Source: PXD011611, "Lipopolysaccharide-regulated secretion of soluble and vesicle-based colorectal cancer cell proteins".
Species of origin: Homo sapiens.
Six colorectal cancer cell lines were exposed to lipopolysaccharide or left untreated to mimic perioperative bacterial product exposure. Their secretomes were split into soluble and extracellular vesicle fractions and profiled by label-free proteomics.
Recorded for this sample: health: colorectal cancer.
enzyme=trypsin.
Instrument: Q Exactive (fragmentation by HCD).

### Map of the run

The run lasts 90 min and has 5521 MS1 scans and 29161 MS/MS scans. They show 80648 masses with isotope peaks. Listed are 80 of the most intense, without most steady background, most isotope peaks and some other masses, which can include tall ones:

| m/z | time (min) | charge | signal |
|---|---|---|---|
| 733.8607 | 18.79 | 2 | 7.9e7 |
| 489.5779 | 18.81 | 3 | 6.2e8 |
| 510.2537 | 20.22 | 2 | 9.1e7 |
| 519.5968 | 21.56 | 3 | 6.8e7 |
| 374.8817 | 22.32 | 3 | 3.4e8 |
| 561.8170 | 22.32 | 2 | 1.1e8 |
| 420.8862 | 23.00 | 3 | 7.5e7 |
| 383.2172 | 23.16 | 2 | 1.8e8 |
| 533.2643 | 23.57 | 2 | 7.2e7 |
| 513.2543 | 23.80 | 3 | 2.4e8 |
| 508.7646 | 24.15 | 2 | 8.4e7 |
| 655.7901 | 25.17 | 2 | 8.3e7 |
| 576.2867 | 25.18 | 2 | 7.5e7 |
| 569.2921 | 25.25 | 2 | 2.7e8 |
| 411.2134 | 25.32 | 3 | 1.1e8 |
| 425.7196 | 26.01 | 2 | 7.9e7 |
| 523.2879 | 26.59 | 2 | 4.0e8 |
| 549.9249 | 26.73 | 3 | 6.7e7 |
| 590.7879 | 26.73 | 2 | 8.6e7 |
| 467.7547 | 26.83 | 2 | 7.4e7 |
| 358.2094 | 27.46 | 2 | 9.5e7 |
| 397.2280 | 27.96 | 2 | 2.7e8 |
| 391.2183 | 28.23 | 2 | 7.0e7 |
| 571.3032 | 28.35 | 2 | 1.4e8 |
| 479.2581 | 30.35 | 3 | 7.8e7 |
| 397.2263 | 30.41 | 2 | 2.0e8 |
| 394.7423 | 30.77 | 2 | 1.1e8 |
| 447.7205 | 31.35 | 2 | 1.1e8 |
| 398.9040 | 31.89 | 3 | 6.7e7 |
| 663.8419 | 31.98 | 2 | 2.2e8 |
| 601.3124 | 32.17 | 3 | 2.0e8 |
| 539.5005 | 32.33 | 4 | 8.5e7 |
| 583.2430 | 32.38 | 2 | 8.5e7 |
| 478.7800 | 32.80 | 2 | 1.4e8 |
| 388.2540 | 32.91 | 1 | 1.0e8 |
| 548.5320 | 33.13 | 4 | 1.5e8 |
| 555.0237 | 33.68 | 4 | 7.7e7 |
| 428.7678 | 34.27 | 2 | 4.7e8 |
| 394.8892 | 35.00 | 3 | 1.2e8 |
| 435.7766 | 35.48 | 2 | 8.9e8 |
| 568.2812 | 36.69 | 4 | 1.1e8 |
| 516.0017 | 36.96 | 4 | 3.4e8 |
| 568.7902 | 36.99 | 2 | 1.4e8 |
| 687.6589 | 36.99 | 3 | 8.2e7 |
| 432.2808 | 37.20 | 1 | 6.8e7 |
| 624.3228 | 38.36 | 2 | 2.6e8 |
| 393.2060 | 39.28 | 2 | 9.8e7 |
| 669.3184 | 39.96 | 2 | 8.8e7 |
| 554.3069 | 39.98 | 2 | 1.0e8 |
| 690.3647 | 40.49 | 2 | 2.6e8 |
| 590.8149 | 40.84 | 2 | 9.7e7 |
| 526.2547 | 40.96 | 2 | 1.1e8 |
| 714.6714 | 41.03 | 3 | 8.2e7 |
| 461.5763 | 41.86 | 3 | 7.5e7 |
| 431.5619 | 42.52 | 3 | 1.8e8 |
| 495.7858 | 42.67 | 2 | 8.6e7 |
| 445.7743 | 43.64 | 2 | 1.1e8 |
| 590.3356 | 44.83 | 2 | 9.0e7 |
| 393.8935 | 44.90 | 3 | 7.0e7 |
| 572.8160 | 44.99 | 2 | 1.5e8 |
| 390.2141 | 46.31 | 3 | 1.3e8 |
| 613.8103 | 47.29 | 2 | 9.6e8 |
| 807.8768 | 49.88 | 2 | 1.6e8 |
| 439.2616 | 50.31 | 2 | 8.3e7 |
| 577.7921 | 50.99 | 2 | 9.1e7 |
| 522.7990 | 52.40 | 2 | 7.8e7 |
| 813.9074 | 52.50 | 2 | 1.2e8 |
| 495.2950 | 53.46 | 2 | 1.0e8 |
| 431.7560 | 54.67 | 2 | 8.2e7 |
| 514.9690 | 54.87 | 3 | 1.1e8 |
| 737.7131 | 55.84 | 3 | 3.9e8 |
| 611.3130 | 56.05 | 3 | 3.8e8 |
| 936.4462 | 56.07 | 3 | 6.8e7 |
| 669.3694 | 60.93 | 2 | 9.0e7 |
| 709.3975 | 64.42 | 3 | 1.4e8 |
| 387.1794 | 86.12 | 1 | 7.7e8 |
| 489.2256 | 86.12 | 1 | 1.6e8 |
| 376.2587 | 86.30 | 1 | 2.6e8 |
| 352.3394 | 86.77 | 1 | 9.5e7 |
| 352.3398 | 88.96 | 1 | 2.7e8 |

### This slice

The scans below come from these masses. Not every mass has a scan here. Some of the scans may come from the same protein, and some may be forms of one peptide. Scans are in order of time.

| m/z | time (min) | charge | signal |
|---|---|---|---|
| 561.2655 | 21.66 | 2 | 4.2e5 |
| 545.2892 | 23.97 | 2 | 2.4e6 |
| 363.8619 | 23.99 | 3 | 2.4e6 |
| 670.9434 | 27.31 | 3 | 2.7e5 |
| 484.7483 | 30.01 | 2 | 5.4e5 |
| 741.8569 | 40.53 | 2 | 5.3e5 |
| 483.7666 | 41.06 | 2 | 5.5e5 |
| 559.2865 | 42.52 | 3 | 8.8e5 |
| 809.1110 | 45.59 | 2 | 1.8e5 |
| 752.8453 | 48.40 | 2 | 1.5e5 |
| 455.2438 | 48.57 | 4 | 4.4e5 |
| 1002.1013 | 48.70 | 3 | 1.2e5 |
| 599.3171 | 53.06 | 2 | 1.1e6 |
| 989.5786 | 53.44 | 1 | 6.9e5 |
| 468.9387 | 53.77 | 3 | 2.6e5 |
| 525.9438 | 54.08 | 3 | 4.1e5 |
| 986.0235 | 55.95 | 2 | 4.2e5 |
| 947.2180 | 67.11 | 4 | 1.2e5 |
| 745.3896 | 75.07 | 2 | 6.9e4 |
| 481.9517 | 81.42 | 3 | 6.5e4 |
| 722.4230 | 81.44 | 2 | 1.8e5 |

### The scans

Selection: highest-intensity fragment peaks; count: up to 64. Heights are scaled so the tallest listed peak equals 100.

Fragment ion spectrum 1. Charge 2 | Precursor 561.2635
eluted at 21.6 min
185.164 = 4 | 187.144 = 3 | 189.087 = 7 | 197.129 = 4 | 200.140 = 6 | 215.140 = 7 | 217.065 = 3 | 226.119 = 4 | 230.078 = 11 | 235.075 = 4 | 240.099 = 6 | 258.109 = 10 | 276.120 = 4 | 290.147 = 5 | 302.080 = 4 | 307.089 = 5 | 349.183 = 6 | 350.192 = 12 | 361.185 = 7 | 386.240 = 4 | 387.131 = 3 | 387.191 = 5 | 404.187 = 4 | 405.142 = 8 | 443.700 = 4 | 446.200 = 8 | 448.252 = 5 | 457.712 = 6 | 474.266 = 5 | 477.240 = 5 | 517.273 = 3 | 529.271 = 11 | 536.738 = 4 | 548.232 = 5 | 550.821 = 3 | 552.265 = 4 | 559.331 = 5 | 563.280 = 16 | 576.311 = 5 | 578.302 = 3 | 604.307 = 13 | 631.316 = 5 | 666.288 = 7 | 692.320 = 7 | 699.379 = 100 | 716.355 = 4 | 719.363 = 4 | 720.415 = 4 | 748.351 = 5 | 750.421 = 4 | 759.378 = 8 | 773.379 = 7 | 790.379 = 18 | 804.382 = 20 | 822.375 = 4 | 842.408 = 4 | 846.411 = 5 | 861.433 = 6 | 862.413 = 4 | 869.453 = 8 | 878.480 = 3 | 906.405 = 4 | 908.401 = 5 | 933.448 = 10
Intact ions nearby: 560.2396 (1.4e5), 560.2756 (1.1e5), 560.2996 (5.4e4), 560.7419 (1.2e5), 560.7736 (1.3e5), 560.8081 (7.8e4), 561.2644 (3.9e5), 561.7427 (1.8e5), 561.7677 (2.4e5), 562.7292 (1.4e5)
Interpreted peaks: y3 +GER = 361.185 | y4 +L = 474.266 | y6 +PQ = 699.379 | y6^2 = 350.192 | y7 +M(ox) = 846.411 | y8 +S = 933.448 | b2 +ST = 189.087 | b3 +S = 276.120 | y8-64 = 869.453 | b3-18 = 258.109 | b4-18 = 405.142 | p-64^2 = 529.271 | p-18^2 = 552.265
Putative peptide: STSM(ox)PQLGER
Probability correct: 90%
Close rivals: none close
Another precursor seems to contribute: ITM(ox)QNLNDR (2+, m/z 560.77): b2 = 215.140 | y2 = 290.147 | y3 = 404.187 | y4 = 517.273 | y5 = 631.316 | y6 = 759.378 | y7 = 906.405

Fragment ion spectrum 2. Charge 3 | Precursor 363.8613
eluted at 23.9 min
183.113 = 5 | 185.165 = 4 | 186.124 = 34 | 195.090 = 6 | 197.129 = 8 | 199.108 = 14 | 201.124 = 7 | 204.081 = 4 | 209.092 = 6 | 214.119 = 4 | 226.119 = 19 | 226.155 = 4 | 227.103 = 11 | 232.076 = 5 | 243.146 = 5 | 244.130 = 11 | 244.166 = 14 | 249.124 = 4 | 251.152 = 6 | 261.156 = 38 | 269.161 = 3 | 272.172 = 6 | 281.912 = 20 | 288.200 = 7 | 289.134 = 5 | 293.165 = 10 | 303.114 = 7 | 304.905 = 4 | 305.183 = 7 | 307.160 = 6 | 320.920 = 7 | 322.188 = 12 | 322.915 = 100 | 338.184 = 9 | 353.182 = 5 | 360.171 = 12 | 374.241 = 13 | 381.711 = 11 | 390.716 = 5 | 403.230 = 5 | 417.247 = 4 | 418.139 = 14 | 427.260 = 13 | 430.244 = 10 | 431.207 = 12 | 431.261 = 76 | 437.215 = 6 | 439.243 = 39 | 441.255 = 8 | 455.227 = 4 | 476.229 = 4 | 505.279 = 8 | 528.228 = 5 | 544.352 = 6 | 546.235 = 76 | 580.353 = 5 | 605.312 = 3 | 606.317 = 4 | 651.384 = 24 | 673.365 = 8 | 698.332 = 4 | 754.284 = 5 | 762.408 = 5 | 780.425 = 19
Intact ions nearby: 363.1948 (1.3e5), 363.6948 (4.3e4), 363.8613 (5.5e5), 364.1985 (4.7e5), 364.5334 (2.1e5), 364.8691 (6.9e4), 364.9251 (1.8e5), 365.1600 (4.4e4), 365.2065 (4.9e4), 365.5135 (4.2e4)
Interpreted peaks: y2 +NK = 261.156 | y3 +L = 374.241 | y4 +G = 431.261 | y5 +L = 544.352 | b2 +KC(cam) = 289.134 | b3 +A = 360.171 | b4 +A = 431.207 | b5 +D = 546.235 | y2-18 = 243.146 | y2-17 = 244.130 | b5-18 = 528.228 | b7-18 = 698.332 | internal-C(cam)AA = 303.114 | internal-C(cam)AAD = 418.139
Putative peptide: KC(cam)AADLGLNK
Probability correct: 99%
Close rivals: none close

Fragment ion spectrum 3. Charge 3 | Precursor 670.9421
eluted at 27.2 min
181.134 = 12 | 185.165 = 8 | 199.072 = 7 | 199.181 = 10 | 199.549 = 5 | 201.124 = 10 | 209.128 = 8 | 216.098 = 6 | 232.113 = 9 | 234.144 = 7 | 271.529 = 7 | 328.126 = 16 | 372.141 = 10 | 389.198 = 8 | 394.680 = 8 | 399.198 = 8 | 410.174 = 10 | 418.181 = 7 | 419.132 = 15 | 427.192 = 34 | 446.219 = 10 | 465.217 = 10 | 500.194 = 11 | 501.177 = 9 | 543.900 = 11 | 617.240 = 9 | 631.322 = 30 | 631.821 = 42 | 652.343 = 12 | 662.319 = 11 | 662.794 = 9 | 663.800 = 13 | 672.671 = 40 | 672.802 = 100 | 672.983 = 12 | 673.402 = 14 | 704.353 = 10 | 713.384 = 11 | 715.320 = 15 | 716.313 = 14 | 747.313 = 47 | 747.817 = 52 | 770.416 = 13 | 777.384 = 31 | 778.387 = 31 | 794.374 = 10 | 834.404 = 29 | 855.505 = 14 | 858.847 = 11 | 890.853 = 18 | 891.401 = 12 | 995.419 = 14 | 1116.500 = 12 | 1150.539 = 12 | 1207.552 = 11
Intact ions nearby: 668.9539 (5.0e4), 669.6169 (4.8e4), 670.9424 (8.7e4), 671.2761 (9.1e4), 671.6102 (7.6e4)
Interpreted peaks: y2 +SK = 234.144 | y7 = 777.384 | y7^2 = 389.198 | y8 +G = 834.404 | y13^2 = 747.313 | b4 = 419.132 | y6-18 = 662.319 | y7-64 = 713.384 | b5-18 = 500.194 | b5-17 = 501.177 | y13^2 13C = 747.817 | y7 13C = 778.387
Putative peptide: SGNC(cam)VPC(cam)NQC(cam)GPGM(ox)ELSK
Probability correct: 90%
Close rivals: none close

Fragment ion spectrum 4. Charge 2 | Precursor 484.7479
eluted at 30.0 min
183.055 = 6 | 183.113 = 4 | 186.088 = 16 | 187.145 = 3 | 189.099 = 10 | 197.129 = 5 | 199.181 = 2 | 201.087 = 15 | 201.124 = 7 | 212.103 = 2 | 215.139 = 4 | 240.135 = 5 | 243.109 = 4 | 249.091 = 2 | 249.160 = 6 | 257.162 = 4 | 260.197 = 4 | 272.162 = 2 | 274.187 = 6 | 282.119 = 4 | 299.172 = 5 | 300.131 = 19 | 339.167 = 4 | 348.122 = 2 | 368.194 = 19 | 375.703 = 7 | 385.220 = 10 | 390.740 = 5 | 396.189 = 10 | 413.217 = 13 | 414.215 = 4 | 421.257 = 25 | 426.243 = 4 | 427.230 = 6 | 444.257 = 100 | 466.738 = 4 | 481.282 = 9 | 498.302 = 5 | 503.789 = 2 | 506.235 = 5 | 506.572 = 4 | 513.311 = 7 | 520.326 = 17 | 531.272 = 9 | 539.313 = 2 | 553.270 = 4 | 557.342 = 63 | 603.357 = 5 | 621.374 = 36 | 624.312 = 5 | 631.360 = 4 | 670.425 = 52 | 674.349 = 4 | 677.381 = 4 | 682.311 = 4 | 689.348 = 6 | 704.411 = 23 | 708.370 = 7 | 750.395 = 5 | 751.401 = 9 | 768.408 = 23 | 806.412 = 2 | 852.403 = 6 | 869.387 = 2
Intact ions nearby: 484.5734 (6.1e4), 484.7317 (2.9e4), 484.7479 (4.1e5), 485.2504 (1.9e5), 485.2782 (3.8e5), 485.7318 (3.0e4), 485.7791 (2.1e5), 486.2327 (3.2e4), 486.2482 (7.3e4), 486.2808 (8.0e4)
Interpreted peaks: y2 +VR = 274.187 | y3 +F = 421.257 | y4 +V = 520.326 | y5 +T = 621.374 | y6 +M(ox) = 768.408 | b2 +AE = 201.087 | b3 +M(ox) = 348.122 | y2-17 = 257.162 | y5-18 = 603.357 | y6-64 = 704.411 | y6-18 = 750.395 | y6-18^2 = 375.703
Putative peptide: AEM(ox)TVFVR
Probability correct: 99%
Close rivals: none close
Another precursor seems to contribute: GGGQIIPTAR (2+, m/z 485.28): b4 = 300.131 | b5 = 413.217 | y4 = 444.257 | y5 = 557.342 | y6 = 670.425

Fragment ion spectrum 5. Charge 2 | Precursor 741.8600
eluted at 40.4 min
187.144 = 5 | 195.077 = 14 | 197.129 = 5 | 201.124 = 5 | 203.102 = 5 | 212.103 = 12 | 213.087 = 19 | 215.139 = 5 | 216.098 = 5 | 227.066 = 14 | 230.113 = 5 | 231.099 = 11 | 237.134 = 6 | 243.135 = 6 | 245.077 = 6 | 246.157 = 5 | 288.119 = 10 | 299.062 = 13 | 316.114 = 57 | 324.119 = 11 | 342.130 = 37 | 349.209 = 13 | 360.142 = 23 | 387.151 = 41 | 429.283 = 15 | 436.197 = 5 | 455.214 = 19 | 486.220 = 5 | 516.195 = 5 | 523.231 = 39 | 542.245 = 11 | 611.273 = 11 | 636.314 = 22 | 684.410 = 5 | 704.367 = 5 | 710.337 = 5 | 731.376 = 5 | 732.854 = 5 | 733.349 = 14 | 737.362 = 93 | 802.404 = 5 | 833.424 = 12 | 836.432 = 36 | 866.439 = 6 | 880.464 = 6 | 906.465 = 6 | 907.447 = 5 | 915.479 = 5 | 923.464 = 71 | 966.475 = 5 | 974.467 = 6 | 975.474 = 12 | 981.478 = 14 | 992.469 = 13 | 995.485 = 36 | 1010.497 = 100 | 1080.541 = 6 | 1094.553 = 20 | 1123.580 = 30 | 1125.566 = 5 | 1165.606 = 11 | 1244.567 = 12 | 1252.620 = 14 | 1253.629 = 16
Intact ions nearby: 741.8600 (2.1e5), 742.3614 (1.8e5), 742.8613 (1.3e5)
Interpreted peaks: y3 +TC(cam)R = 436.197 | y4 +S = 523.231 | y5 +L = 636.314 | y6 +T = 737.362 | y7 +V = 836.432 | y8 +S = 923.464 | y9 +S = 1010.497 | y10 +L = 1123.580 | y11 +E = 1252.620 | b2 +ET = 231.099 | b3 +E = 360.142 | b2-18 = 213.087 | b3-18 = 342.130 | b4-18 = 455.214 | b5-18 = 542.245 | a2 = 203.102 | p-18^2 = 732.854 | p-17^2 = 733.349 | internal-TL-28 = 187.144 | internal-TL-18 = 197.129 | internal-LS = 201.124 | internal-TL = 215.139 | internal-EL = 243.135 | y11 13C = 1253.629
Putative peptide: ETELSSVTLSTC(cam)R
Probability correct: 99%
Close rivals: none close

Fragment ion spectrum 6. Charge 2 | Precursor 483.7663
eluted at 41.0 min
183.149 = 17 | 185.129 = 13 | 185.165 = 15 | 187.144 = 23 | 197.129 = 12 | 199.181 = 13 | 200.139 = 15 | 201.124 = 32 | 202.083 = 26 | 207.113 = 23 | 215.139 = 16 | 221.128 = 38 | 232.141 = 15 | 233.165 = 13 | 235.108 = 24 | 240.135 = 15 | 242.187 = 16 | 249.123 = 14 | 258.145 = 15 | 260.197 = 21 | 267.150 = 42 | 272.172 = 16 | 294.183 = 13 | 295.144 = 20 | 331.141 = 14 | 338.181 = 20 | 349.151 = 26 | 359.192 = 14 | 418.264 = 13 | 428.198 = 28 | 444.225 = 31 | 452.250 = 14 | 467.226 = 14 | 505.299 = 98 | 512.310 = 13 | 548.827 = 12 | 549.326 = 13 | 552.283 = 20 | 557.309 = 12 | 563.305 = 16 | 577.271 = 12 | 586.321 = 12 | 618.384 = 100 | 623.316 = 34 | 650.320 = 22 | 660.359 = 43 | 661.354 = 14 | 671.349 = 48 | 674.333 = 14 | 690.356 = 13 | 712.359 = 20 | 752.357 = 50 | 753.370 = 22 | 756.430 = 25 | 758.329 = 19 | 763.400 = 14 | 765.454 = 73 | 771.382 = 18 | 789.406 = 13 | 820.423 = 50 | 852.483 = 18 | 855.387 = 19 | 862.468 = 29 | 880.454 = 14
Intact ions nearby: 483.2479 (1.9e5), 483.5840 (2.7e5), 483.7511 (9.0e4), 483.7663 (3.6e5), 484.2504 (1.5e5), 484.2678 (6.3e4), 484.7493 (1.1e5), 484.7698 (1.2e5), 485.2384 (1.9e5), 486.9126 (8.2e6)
Interpreted peaks: y2 +LK = 260.197 | y4 +SA = 418.264 | y5 +S = 505.299 | y6 +I = 618.384 | y7 +F = 765.454 | y8 +S = 852.483 | b2 +NS = 202.083 | b3 +F = 349.151 | b8 = 820.423 | y2-18 = 242.187 | y4-17^2 = 201.124 | b3-18 = 331.141 | b4-18 = 444.225 | internal-ISSA = 359.192
Putative peptide: NSFISSALK
Probability correct: 99%
Close rivals: none close

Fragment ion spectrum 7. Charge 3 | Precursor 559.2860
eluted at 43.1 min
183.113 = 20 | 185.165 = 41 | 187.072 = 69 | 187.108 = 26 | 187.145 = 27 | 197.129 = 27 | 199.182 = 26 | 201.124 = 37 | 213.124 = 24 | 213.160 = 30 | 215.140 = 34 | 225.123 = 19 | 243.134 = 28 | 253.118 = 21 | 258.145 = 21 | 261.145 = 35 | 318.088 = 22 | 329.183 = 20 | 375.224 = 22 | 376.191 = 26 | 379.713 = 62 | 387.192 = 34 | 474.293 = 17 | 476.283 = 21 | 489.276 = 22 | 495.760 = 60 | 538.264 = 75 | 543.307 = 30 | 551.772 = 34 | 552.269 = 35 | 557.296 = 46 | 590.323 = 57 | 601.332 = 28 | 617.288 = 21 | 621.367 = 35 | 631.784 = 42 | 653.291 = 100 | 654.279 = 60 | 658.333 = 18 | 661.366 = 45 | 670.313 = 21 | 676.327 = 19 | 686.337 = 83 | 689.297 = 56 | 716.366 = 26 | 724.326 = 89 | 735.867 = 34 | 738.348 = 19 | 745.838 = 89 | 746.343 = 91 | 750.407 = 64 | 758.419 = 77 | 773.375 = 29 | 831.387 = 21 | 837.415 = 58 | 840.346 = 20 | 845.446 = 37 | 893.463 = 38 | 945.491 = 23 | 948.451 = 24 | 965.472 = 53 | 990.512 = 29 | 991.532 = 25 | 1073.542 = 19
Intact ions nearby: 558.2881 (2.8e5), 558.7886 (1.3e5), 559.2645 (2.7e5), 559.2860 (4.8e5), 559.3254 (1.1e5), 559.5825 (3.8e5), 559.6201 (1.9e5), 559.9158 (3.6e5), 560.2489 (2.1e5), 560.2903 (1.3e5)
Interpreted peaks: y3 +VEK = 375.224 | y4 +V = 474.293 | y5 +F = 621.367 | y6 +E = 750.407 | y7 +E(me) = 893.463 | y8 +P = 990.512 | y8^2 = 495.760 | b5 = 557.296 | b6 +E = 686.337 | y2-18 = 258.145 | y9-17^2 = 551.772 | y9-17^2 13C = 552.269
Putative peptide: KVEEAEPE(me)EFVVEK
Probability correct: 85%
Close rivals: none of these (15%)

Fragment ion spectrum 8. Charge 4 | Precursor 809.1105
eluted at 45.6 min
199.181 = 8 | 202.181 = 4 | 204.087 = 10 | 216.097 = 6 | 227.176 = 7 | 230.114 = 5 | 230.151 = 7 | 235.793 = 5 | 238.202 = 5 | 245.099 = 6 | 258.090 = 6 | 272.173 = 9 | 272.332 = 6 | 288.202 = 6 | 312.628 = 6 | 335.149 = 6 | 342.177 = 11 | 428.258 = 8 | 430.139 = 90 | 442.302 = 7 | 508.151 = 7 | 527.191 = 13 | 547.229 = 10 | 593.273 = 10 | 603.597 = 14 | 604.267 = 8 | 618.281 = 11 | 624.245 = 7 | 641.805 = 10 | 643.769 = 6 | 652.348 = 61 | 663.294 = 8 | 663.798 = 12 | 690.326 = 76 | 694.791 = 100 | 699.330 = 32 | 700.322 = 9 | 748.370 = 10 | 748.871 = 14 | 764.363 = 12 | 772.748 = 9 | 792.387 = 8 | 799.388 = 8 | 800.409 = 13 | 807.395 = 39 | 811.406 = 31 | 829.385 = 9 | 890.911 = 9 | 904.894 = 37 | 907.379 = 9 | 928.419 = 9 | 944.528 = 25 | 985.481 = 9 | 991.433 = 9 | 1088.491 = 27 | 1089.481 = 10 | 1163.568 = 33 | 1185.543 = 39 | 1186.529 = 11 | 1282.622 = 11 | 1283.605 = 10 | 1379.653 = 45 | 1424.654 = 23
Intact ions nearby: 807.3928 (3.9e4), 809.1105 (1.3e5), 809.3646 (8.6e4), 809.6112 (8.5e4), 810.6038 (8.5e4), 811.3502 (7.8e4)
Interpreted peaks: y6 = 699.330 | y8 +YE = 991.433 | y9 +P = 1088.491 | y10 +P = 1185.543 | y10^2 = 593.273 | y11^2 +P = 641.805 | y12 +P = 1379.653 | y12^2 = 690.326 | y16^2 = 904.894 | y16^3 = 603.597 | b2 +TK = 230.151 | b4 +LV = 442.302 | b11^2 = 663.294 | b12 +V = 1424.654 | internal-PC(cam)GD = 430.139 | internal-PC(cam)GDP = 527.191 | internal-PC(cam)GDPP = 624.245 | b11^2 13C = 663.798
Putative peptide: TKLVGFQDM(ox)EC(cam)VPC(cam)GDPPPPYEPHC(cam)ASK at M+1
Probability correct: 90%
Close rivals: none close

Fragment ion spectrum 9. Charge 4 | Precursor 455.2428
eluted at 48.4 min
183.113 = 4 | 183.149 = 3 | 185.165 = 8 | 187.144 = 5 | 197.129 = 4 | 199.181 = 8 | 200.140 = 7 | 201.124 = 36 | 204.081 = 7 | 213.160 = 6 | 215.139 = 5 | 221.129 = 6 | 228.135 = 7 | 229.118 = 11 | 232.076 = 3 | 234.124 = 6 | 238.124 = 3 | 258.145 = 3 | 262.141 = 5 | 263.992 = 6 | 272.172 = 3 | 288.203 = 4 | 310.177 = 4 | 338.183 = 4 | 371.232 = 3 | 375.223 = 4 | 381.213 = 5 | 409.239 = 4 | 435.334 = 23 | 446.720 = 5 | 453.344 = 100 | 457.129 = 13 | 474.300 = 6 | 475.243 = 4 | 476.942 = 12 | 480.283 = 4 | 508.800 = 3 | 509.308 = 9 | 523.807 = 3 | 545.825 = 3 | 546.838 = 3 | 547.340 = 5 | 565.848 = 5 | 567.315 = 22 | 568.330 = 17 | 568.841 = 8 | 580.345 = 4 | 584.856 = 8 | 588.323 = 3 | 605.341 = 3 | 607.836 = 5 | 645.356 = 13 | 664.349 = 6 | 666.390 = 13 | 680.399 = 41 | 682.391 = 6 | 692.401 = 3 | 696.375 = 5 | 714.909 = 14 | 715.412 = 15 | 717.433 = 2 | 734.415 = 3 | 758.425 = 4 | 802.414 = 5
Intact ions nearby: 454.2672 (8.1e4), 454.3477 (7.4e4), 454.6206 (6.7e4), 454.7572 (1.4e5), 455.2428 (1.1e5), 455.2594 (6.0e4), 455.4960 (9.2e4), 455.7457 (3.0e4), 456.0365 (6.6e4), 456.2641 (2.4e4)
Interpreted peaks: y2 +YR = 338.183 | y3 +H = 475.243 | y3^2 = 238.124 | y4 +L = 588.323 | y9^2 = 584.856 | y10^2 +Y = 666.390 | y11^2 +P = 714.909 | y11^3 = 476.942 | y12^2 +S = 758.425 | b2 +C(cam)A = 232.076 | a2 = 204.081 | y11^2 13C = 715.412
Putative peptide: C(cam)AASPYLRPLTLHYR
Probability correct: 90%
Close rivals: none close

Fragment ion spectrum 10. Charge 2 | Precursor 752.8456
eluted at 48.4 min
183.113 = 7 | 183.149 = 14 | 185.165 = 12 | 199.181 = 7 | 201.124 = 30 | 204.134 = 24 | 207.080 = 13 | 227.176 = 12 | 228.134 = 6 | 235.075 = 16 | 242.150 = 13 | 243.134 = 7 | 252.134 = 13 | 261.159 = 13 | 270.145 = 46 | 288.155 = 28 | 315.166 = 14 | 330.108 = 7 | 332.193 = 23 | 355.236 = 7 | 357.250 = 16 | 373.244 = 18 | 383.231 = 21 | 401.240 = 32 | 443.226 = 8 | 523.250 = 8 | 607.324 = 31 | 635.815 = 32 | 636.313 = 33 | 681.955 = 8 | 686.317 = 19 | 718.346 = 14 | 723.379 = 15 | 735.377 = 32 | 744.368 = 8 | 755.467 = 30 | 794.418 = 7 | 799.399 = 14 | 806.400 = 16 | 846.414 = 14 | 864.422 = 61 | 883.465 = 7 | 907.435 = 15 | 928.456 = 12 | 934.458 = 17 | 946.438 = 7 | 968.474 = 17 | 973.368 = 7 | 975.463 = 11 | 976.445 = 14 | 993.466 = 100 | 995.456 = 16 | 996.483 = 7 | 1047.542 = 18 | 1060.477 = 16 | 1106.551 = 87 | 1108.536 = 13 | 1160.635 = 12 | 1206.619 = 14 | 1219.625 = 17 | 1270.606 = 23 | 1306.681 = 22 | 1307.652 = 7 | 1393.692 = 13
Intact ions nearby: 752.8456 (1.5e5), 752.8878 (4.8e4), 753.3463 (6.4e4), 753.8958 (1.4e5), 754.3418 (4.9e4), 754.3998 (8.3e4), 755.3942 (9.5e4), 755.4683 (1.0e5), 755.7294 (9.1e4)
Interpreted peaks: y4 = 523.250 | y5 +Y = 686.317 | y6 +L = 799.399 | y7 +M(ox) = 946.438 | y8 +N = 1060.477 | y10 +PI = 1270.606 | y10^2 = 635.815 | b2 +M(ox)S = 235.075 | y8-64 = 996.483 | y10-64 = 1206.619 | a2 = 207.080 | y10^2 13C = 636.313
Putative peptide: M(ox)SPINM(ox)LYFNDK
Probability correct: 90%
Close rivals: none close

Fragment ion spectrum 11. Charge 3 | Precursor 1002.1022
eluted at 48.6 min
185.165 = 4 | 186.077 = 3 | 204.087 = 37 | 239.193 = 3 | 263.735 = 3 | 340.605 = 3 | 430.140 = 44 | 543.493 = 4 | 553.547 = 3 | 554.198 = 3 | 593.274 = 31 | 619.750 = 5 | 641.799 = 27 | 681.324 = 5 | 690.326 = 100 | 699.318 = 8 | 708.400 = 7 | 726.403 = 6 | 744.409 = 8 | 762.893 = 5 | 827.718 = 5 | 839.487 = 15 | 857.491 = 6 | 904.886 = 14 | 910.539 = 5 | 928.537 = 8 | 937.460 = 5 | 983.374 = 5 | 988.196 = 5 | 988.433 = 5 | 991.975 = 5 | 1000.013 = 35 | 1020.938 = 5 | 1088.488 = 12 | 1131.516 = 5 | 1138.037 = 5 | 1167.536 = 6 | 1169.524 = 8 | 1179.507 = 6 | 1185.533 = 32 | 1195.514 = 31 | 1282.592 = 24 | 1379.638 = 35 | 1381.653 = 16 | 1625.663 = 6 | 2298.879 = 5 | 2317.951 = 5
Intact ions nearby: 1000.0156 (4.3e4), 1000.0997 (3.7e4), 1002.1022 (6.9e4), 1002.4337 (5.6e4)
Interpreted peaks: y6 = 699.318 | y9 +PYE = 1088.488 | y10 +P = 1185.533 | y10^2 = 593.274 | y11 +P = 1282.592 | y11^2 = 641.799 | y12 +P = 1379.638 | y12^2 = 690.326 | y16^2 = 904.886 | b10 = 1195.514 | y6-18 = 681.324 | y10-18 = 1167.536 | b10-64 = 1131.516 | a2 = 185.165 | internal-PC(cam)GD = 430.140
Putative peptide: LVGFQDM(ox)EC(cam)VPC(cam)GDPPPPYEPHC(cam)ASK at M+1
Probability correct: 60%
Close rivals: none of these (40%)

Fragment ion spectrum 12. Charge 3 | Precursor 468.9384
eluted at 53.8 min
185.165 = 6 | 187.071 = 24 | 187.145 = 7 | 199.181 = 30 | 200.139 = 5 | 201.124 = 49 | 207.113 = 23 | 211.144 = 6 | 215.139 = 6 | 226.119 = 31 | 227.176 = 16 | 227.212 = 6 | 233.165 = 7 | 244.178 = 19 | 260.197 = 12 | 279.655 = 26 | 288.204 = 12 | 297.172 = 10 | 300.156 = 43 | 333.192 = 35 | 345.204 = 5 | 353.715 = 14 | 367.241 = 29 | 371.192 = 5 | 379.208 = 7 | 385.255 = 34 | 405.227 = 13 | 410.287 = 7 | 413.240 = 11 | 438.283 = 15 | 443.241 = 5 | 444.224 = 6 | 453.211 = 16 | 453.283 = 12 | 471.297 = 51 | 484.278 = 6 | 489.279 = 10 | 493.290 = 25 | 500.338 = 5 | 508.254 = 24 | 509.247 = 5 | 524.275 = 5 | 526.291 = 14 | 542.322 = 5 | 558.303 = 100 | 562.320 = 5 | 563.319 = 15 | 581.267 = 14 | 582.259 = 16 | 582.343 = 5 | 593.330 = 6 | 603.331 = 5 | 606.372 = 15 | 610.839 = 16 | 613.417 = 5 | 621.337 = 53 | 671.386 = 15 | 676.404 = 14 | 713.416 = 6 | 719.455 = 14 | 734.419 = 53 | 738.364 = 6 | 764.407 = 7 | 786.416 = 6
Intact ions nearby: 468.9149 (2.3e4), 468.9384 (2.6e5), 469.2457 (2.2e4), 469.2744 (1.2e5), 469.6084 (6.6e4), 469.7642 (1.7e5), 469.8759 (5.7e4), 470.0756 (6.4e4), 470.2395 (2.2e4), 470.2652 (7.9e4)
Interpreted peaks: y2 +WK = 333.192 | y4 +PQ = 558.303 | y4^2 = 279.655 | y5 +I = 671.386 | b3 +LQH = 379.208 | b4 +E = 508.254 | b5 +L = 621.337 | b6 +I = 734.419 | y3-18 = 443.241 | y3-17 = 444.224 | b5-18 = 603.331
Putative peptide: LQHELIIPQWK
Probability correct: 99%
Close rivals: none close

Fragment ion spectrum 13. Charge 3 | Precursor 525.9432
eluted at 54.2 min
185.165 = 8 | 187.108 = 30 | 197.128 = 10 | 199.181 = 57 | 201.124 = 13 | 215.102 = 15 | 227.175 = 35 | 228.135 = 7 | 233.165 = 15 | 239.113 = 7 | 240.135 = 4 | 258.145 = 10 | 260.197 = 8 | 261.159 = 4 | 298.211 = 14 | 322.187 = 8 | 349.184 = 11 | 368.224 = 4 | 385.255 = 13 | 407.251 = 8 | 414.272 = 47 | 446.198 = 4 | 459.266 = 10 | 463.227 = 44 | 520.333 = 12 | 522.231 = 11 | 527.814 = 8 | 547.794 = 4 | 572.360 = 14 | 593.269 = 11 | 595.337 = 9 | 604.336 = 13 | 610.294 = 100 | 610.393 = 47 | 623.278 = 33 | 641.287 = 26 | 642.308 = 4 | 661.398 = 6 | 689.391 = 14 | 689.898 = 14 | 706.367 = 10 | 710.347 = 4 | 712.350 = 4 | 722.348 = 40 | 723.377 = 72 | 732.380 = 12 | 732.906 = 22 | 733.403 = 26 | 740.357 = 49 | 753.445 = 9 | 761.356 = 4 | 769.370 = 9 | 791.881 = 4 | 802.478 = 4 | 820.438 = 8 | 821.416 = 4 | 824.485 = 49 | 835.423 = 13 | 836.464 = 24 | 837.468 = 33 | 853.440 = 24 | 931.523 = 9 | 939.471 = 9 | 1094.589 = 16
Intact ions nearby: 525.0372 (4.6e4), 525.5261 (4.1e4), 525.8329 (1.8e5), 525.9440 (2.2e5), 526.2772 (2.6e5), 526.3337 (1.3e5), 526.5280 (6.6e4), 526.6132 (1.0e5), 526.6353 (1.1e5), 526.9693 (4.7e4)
Interpreted peaks: y3 +SSR = 349.184 | y4 +N = 463.227 | y5 +F = 610.294 | y6 +L = 723.377 | y7 +L = 836.464 | b2 +TH = 239.113 | b6 = 641.287 | b7 +V = 740.357 | b8 +L = 853.440 | y4-17 = 446.198 | y5-17 = 593.269 | y8-18^2 = 459.266 | b5-18 = 522.231 | b6-18 = 623.278 | b7-18 = 722.348 | b8-18 = 835.423 | internal-SV = 187.108 | internal-LL-28 = 199.181 | internal-VT = 201.124 | internal-LL = 227.175 | internal-LF-28 = 233.165 | internal-LF = 261.159
Putative peptide: THDSVTVLLFNSSR
Probability correct: 99%
Close rivals: none close

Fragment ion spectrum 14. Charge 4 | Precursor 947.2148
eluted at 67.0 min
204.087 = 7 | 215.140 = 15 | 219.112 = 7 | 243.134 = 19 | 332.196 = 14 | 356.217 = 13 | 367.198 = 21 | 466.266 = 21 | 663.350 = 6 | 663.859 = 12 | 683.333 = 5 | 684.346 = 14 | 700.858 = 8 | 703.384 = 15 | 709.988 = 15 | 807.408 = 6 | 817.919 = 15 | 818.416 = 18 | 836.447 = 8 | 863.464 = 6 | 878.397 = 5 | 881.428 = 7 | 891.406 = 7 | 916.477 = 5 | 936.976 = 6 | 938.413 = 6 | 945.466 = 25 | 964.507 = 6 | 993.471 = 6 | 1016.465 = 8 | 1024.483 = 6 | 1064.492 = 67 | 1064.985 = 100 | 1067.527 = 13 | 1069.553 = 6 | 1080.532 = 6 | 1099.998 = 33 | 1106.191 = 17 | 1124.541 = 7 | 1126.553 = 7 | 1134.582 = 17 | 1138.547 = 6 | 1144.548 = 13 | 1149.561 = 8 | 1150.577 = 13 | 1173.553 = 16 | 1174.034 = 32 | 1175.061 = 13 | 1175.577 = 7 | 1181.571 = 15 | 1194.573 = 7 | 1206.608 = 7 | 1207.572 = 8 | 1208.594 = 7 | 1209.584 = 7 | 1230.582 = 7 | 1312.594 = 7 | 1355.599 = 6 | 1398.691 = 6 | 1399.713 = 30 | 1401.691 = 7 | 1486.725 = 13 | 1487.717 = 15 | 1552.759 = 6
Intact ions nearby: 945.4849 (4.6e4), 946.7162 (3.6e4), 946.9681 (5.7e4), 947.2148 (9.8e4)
Interpreted peaks: y6 = 703.384 | y11 = 1149.561 | y12 +Y = 1312.594 | y19^2 = 1064.492 | y19^3 = 709.988 | y20^2 +A = 1099.998 | y21^2 +F = 1173.553 | y28^3 = 1067.527 | b2 +EL = 243.134 | b3 +I = 356.217 | b11^2 = 663.350 | a2 = 215.140 | internal-LFA = 332.196 | y19^2 13C = 1064.985
Putative peptide: ELILDLEKNEQLFAPSYTETHYTSSGNPQTTTR at M+2
Probability correct: 85%
Close rivals: none of these (15%)

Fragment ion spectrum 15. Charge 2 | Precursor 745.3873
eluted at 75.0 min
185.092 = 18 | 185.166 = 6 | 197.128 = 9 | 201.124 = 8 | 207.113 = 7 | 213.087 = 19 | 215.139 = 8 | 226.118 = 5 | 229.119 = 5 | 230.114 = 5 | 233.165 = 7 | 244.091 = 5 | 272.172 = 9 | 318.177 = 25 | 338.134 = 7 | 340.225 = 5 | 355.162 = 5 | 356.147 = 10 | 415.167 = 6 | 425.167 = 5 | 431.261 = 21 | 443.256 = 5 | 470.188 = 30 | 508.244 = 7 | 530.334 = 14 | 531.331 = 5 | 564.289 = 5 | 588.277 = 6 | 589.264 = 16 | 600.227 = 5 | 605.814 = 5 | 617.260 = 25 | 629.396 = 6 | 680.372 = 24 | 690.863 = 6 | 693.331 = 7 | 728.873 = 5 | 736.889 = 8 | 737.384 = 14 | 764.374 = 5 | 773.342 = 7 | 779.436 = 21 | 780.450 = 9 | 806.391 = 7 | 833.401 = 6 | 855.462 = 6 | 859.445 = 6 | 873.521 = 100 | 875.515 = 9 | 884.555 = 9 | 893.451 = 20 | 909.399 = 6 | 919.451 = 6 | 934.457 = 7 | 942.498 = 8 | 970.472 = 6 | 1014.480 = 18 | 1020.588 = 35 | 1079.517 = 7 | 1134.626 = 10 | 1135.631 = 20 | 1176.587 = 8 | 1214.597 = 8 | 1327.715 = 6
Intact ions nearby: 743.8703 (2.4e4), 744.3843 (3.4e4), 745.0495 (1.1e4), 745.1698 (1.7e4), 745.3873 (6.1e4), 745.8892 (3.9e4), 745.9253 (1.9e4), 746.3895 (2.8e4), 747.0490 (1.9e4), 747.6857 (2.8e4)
Interpreted peaks: y3 +GNK = 318.177 | y4 +L = 431.261 | y5 +V = 530.334 | y6 +V = 629.396 | y8 +PF = 873.521 | y9 +F = 1020.588 | y10 +N = 1134.626 | b2 +DP = 213.087 | b3 +E(me) = 356.147 | b4 +N = 470.188 | b5 +F = 617.260 | b3-18 = 338.134 | b5-17 = 600.227 | a2 = 185.092 | a5 = 589.264 | internal-PE(me)N = 355.162
Putative peptide: DPE(me)NFPFVVLGNK
Probability correct: 90%
Close rivals: none close

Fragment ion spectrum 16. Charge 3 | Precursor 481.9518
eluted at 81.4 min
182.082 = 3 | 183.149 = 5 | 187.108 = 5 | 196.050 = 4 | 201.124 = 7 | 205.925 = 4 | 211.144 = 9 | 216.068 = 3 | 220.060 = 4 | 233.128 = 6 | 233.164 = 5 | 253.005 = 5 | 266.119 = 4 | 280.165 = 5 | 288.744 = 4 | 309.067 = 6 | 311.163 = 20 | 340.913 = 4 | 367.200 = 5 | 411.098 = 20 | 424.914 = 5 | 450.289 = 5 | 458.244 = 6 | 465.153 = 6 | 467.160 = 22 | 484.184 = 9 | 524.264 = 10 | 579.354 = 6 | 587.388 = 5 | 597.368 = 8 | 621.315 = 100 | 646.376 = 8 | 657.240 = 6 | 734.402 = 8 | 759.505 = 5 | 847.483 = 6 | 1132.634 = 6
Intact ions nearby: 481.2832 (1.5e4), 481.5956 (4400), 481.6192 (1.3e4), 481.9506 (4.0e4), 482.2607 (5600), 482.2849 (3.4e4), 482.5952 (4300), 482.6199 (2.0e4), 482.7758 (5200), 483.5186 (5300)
Interpreted peaks: y3 +YWR = 524.264 | y4 +P = 621.315 | y4^2 = 311.163 | y5 +L = 734.402 | y6 +L = 847.483 | b2 +VS = 187.108 | b6 = 597.368 | b6-18 = 579.354 | internal-LP-28 = 183.149 | internal-SL = 201.124 | internal-LP = 211.144
Putative peptide: VSSLPLLLPYWR
Probability correct: 90%
Close rivals: none close

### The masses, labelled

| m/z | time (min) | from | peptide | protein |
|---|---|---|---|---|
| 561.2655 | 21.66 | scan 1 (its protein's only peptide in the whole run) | STSM(ox)PQLGER | PCTP (rests on one peptide) |
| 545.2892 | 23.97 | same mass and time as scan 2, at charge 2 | KC(cam)AADLGLNK | HINT1 |
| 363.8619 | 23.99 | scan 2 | KC(cam)AADLGLNK | HINT1 |
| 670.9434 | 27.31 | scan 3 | SGNC(cam)VPC(cam)NQC(cam)GPGM(ox)ELSK | TNFRSF19 |
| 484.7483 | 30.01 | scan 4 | AEM(ox)TVFVR | HEBP2 |
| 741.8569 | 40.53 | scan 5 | ETELSSVTLSTC(cam)R | ADAM19 |
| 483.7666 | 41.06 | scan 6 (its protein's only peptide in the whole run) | NSFISSALK | MBTPS1 (rests on one peptide) |
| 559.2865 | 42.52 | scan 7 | KVEEAEPE(me)EFVVEK | CBX3 |
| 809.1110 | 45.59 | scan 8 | TKLVGFQDM(ox)EC(cam)VPC(cam)GDPPPPYEPHC(cam)ASK at M+1 | TNFRSF19 |
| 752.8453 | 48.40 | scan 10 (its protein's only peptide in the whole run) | M(ox)SPINM(ox)LYFNDK | GDF11 (rests on one peptide) |
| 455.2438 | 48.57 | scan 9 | C(cam)AASPYLRPLTLHYR | NUDT14 |
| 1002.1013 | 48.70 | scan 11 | LVGFQDM(ox)EC(cam)VPC(cam)GDPPPPYEPHC(cam)ASK at M+1 (uncertain) | TNFRSF19, if the peptide is right |
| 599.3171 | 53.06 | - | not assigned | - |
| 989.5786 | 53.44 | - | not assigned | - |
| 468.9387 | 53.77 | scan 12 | LQHELIIPQWK | ADAM19 |
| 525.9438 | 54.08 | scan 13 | THDSVTVLLFNSSR | NUDT14 |
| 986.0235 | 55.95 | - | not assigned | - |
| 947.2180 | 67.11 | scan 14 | ELILDLEKNEQLFAPSYTETHYTSSGNPQTTTR at M+2 | ADAM19 |
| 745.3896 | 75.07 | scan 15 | DPE(me)NFPFVVLGNK | RAB7A |
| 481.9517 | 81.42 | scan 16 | VSSLPLLLPYWR | IAH1 |
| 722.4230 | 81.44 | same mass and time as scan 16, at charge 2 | VSSLPLLLPYWR | IAH1 |

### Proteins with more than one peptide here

- Scans 3 and 8: 2 peptides of Tumor necrosis factor receptor superfamily member 19 (TNFRSF19, Q9NS68). These scans cover residues 43-60 and 125-152 of its 423 residues. Scan 11 may belong here too.
- Scans 5, 12 and 14: 3 peptides of Disintegrin and metalloproteinase domain-containing protein 19 (ADAM19, Q9H013). These scans cover residues 41-51, 75-107 and 121-133 of its 955 residues.
- Scans 9 and 13: 2 peptides of Uridine diphosphate glucose pyrophosphatase NUDT14 (NUDT14, O95848). These scans cover residues 12-26 and 39-52 of its 222 residues.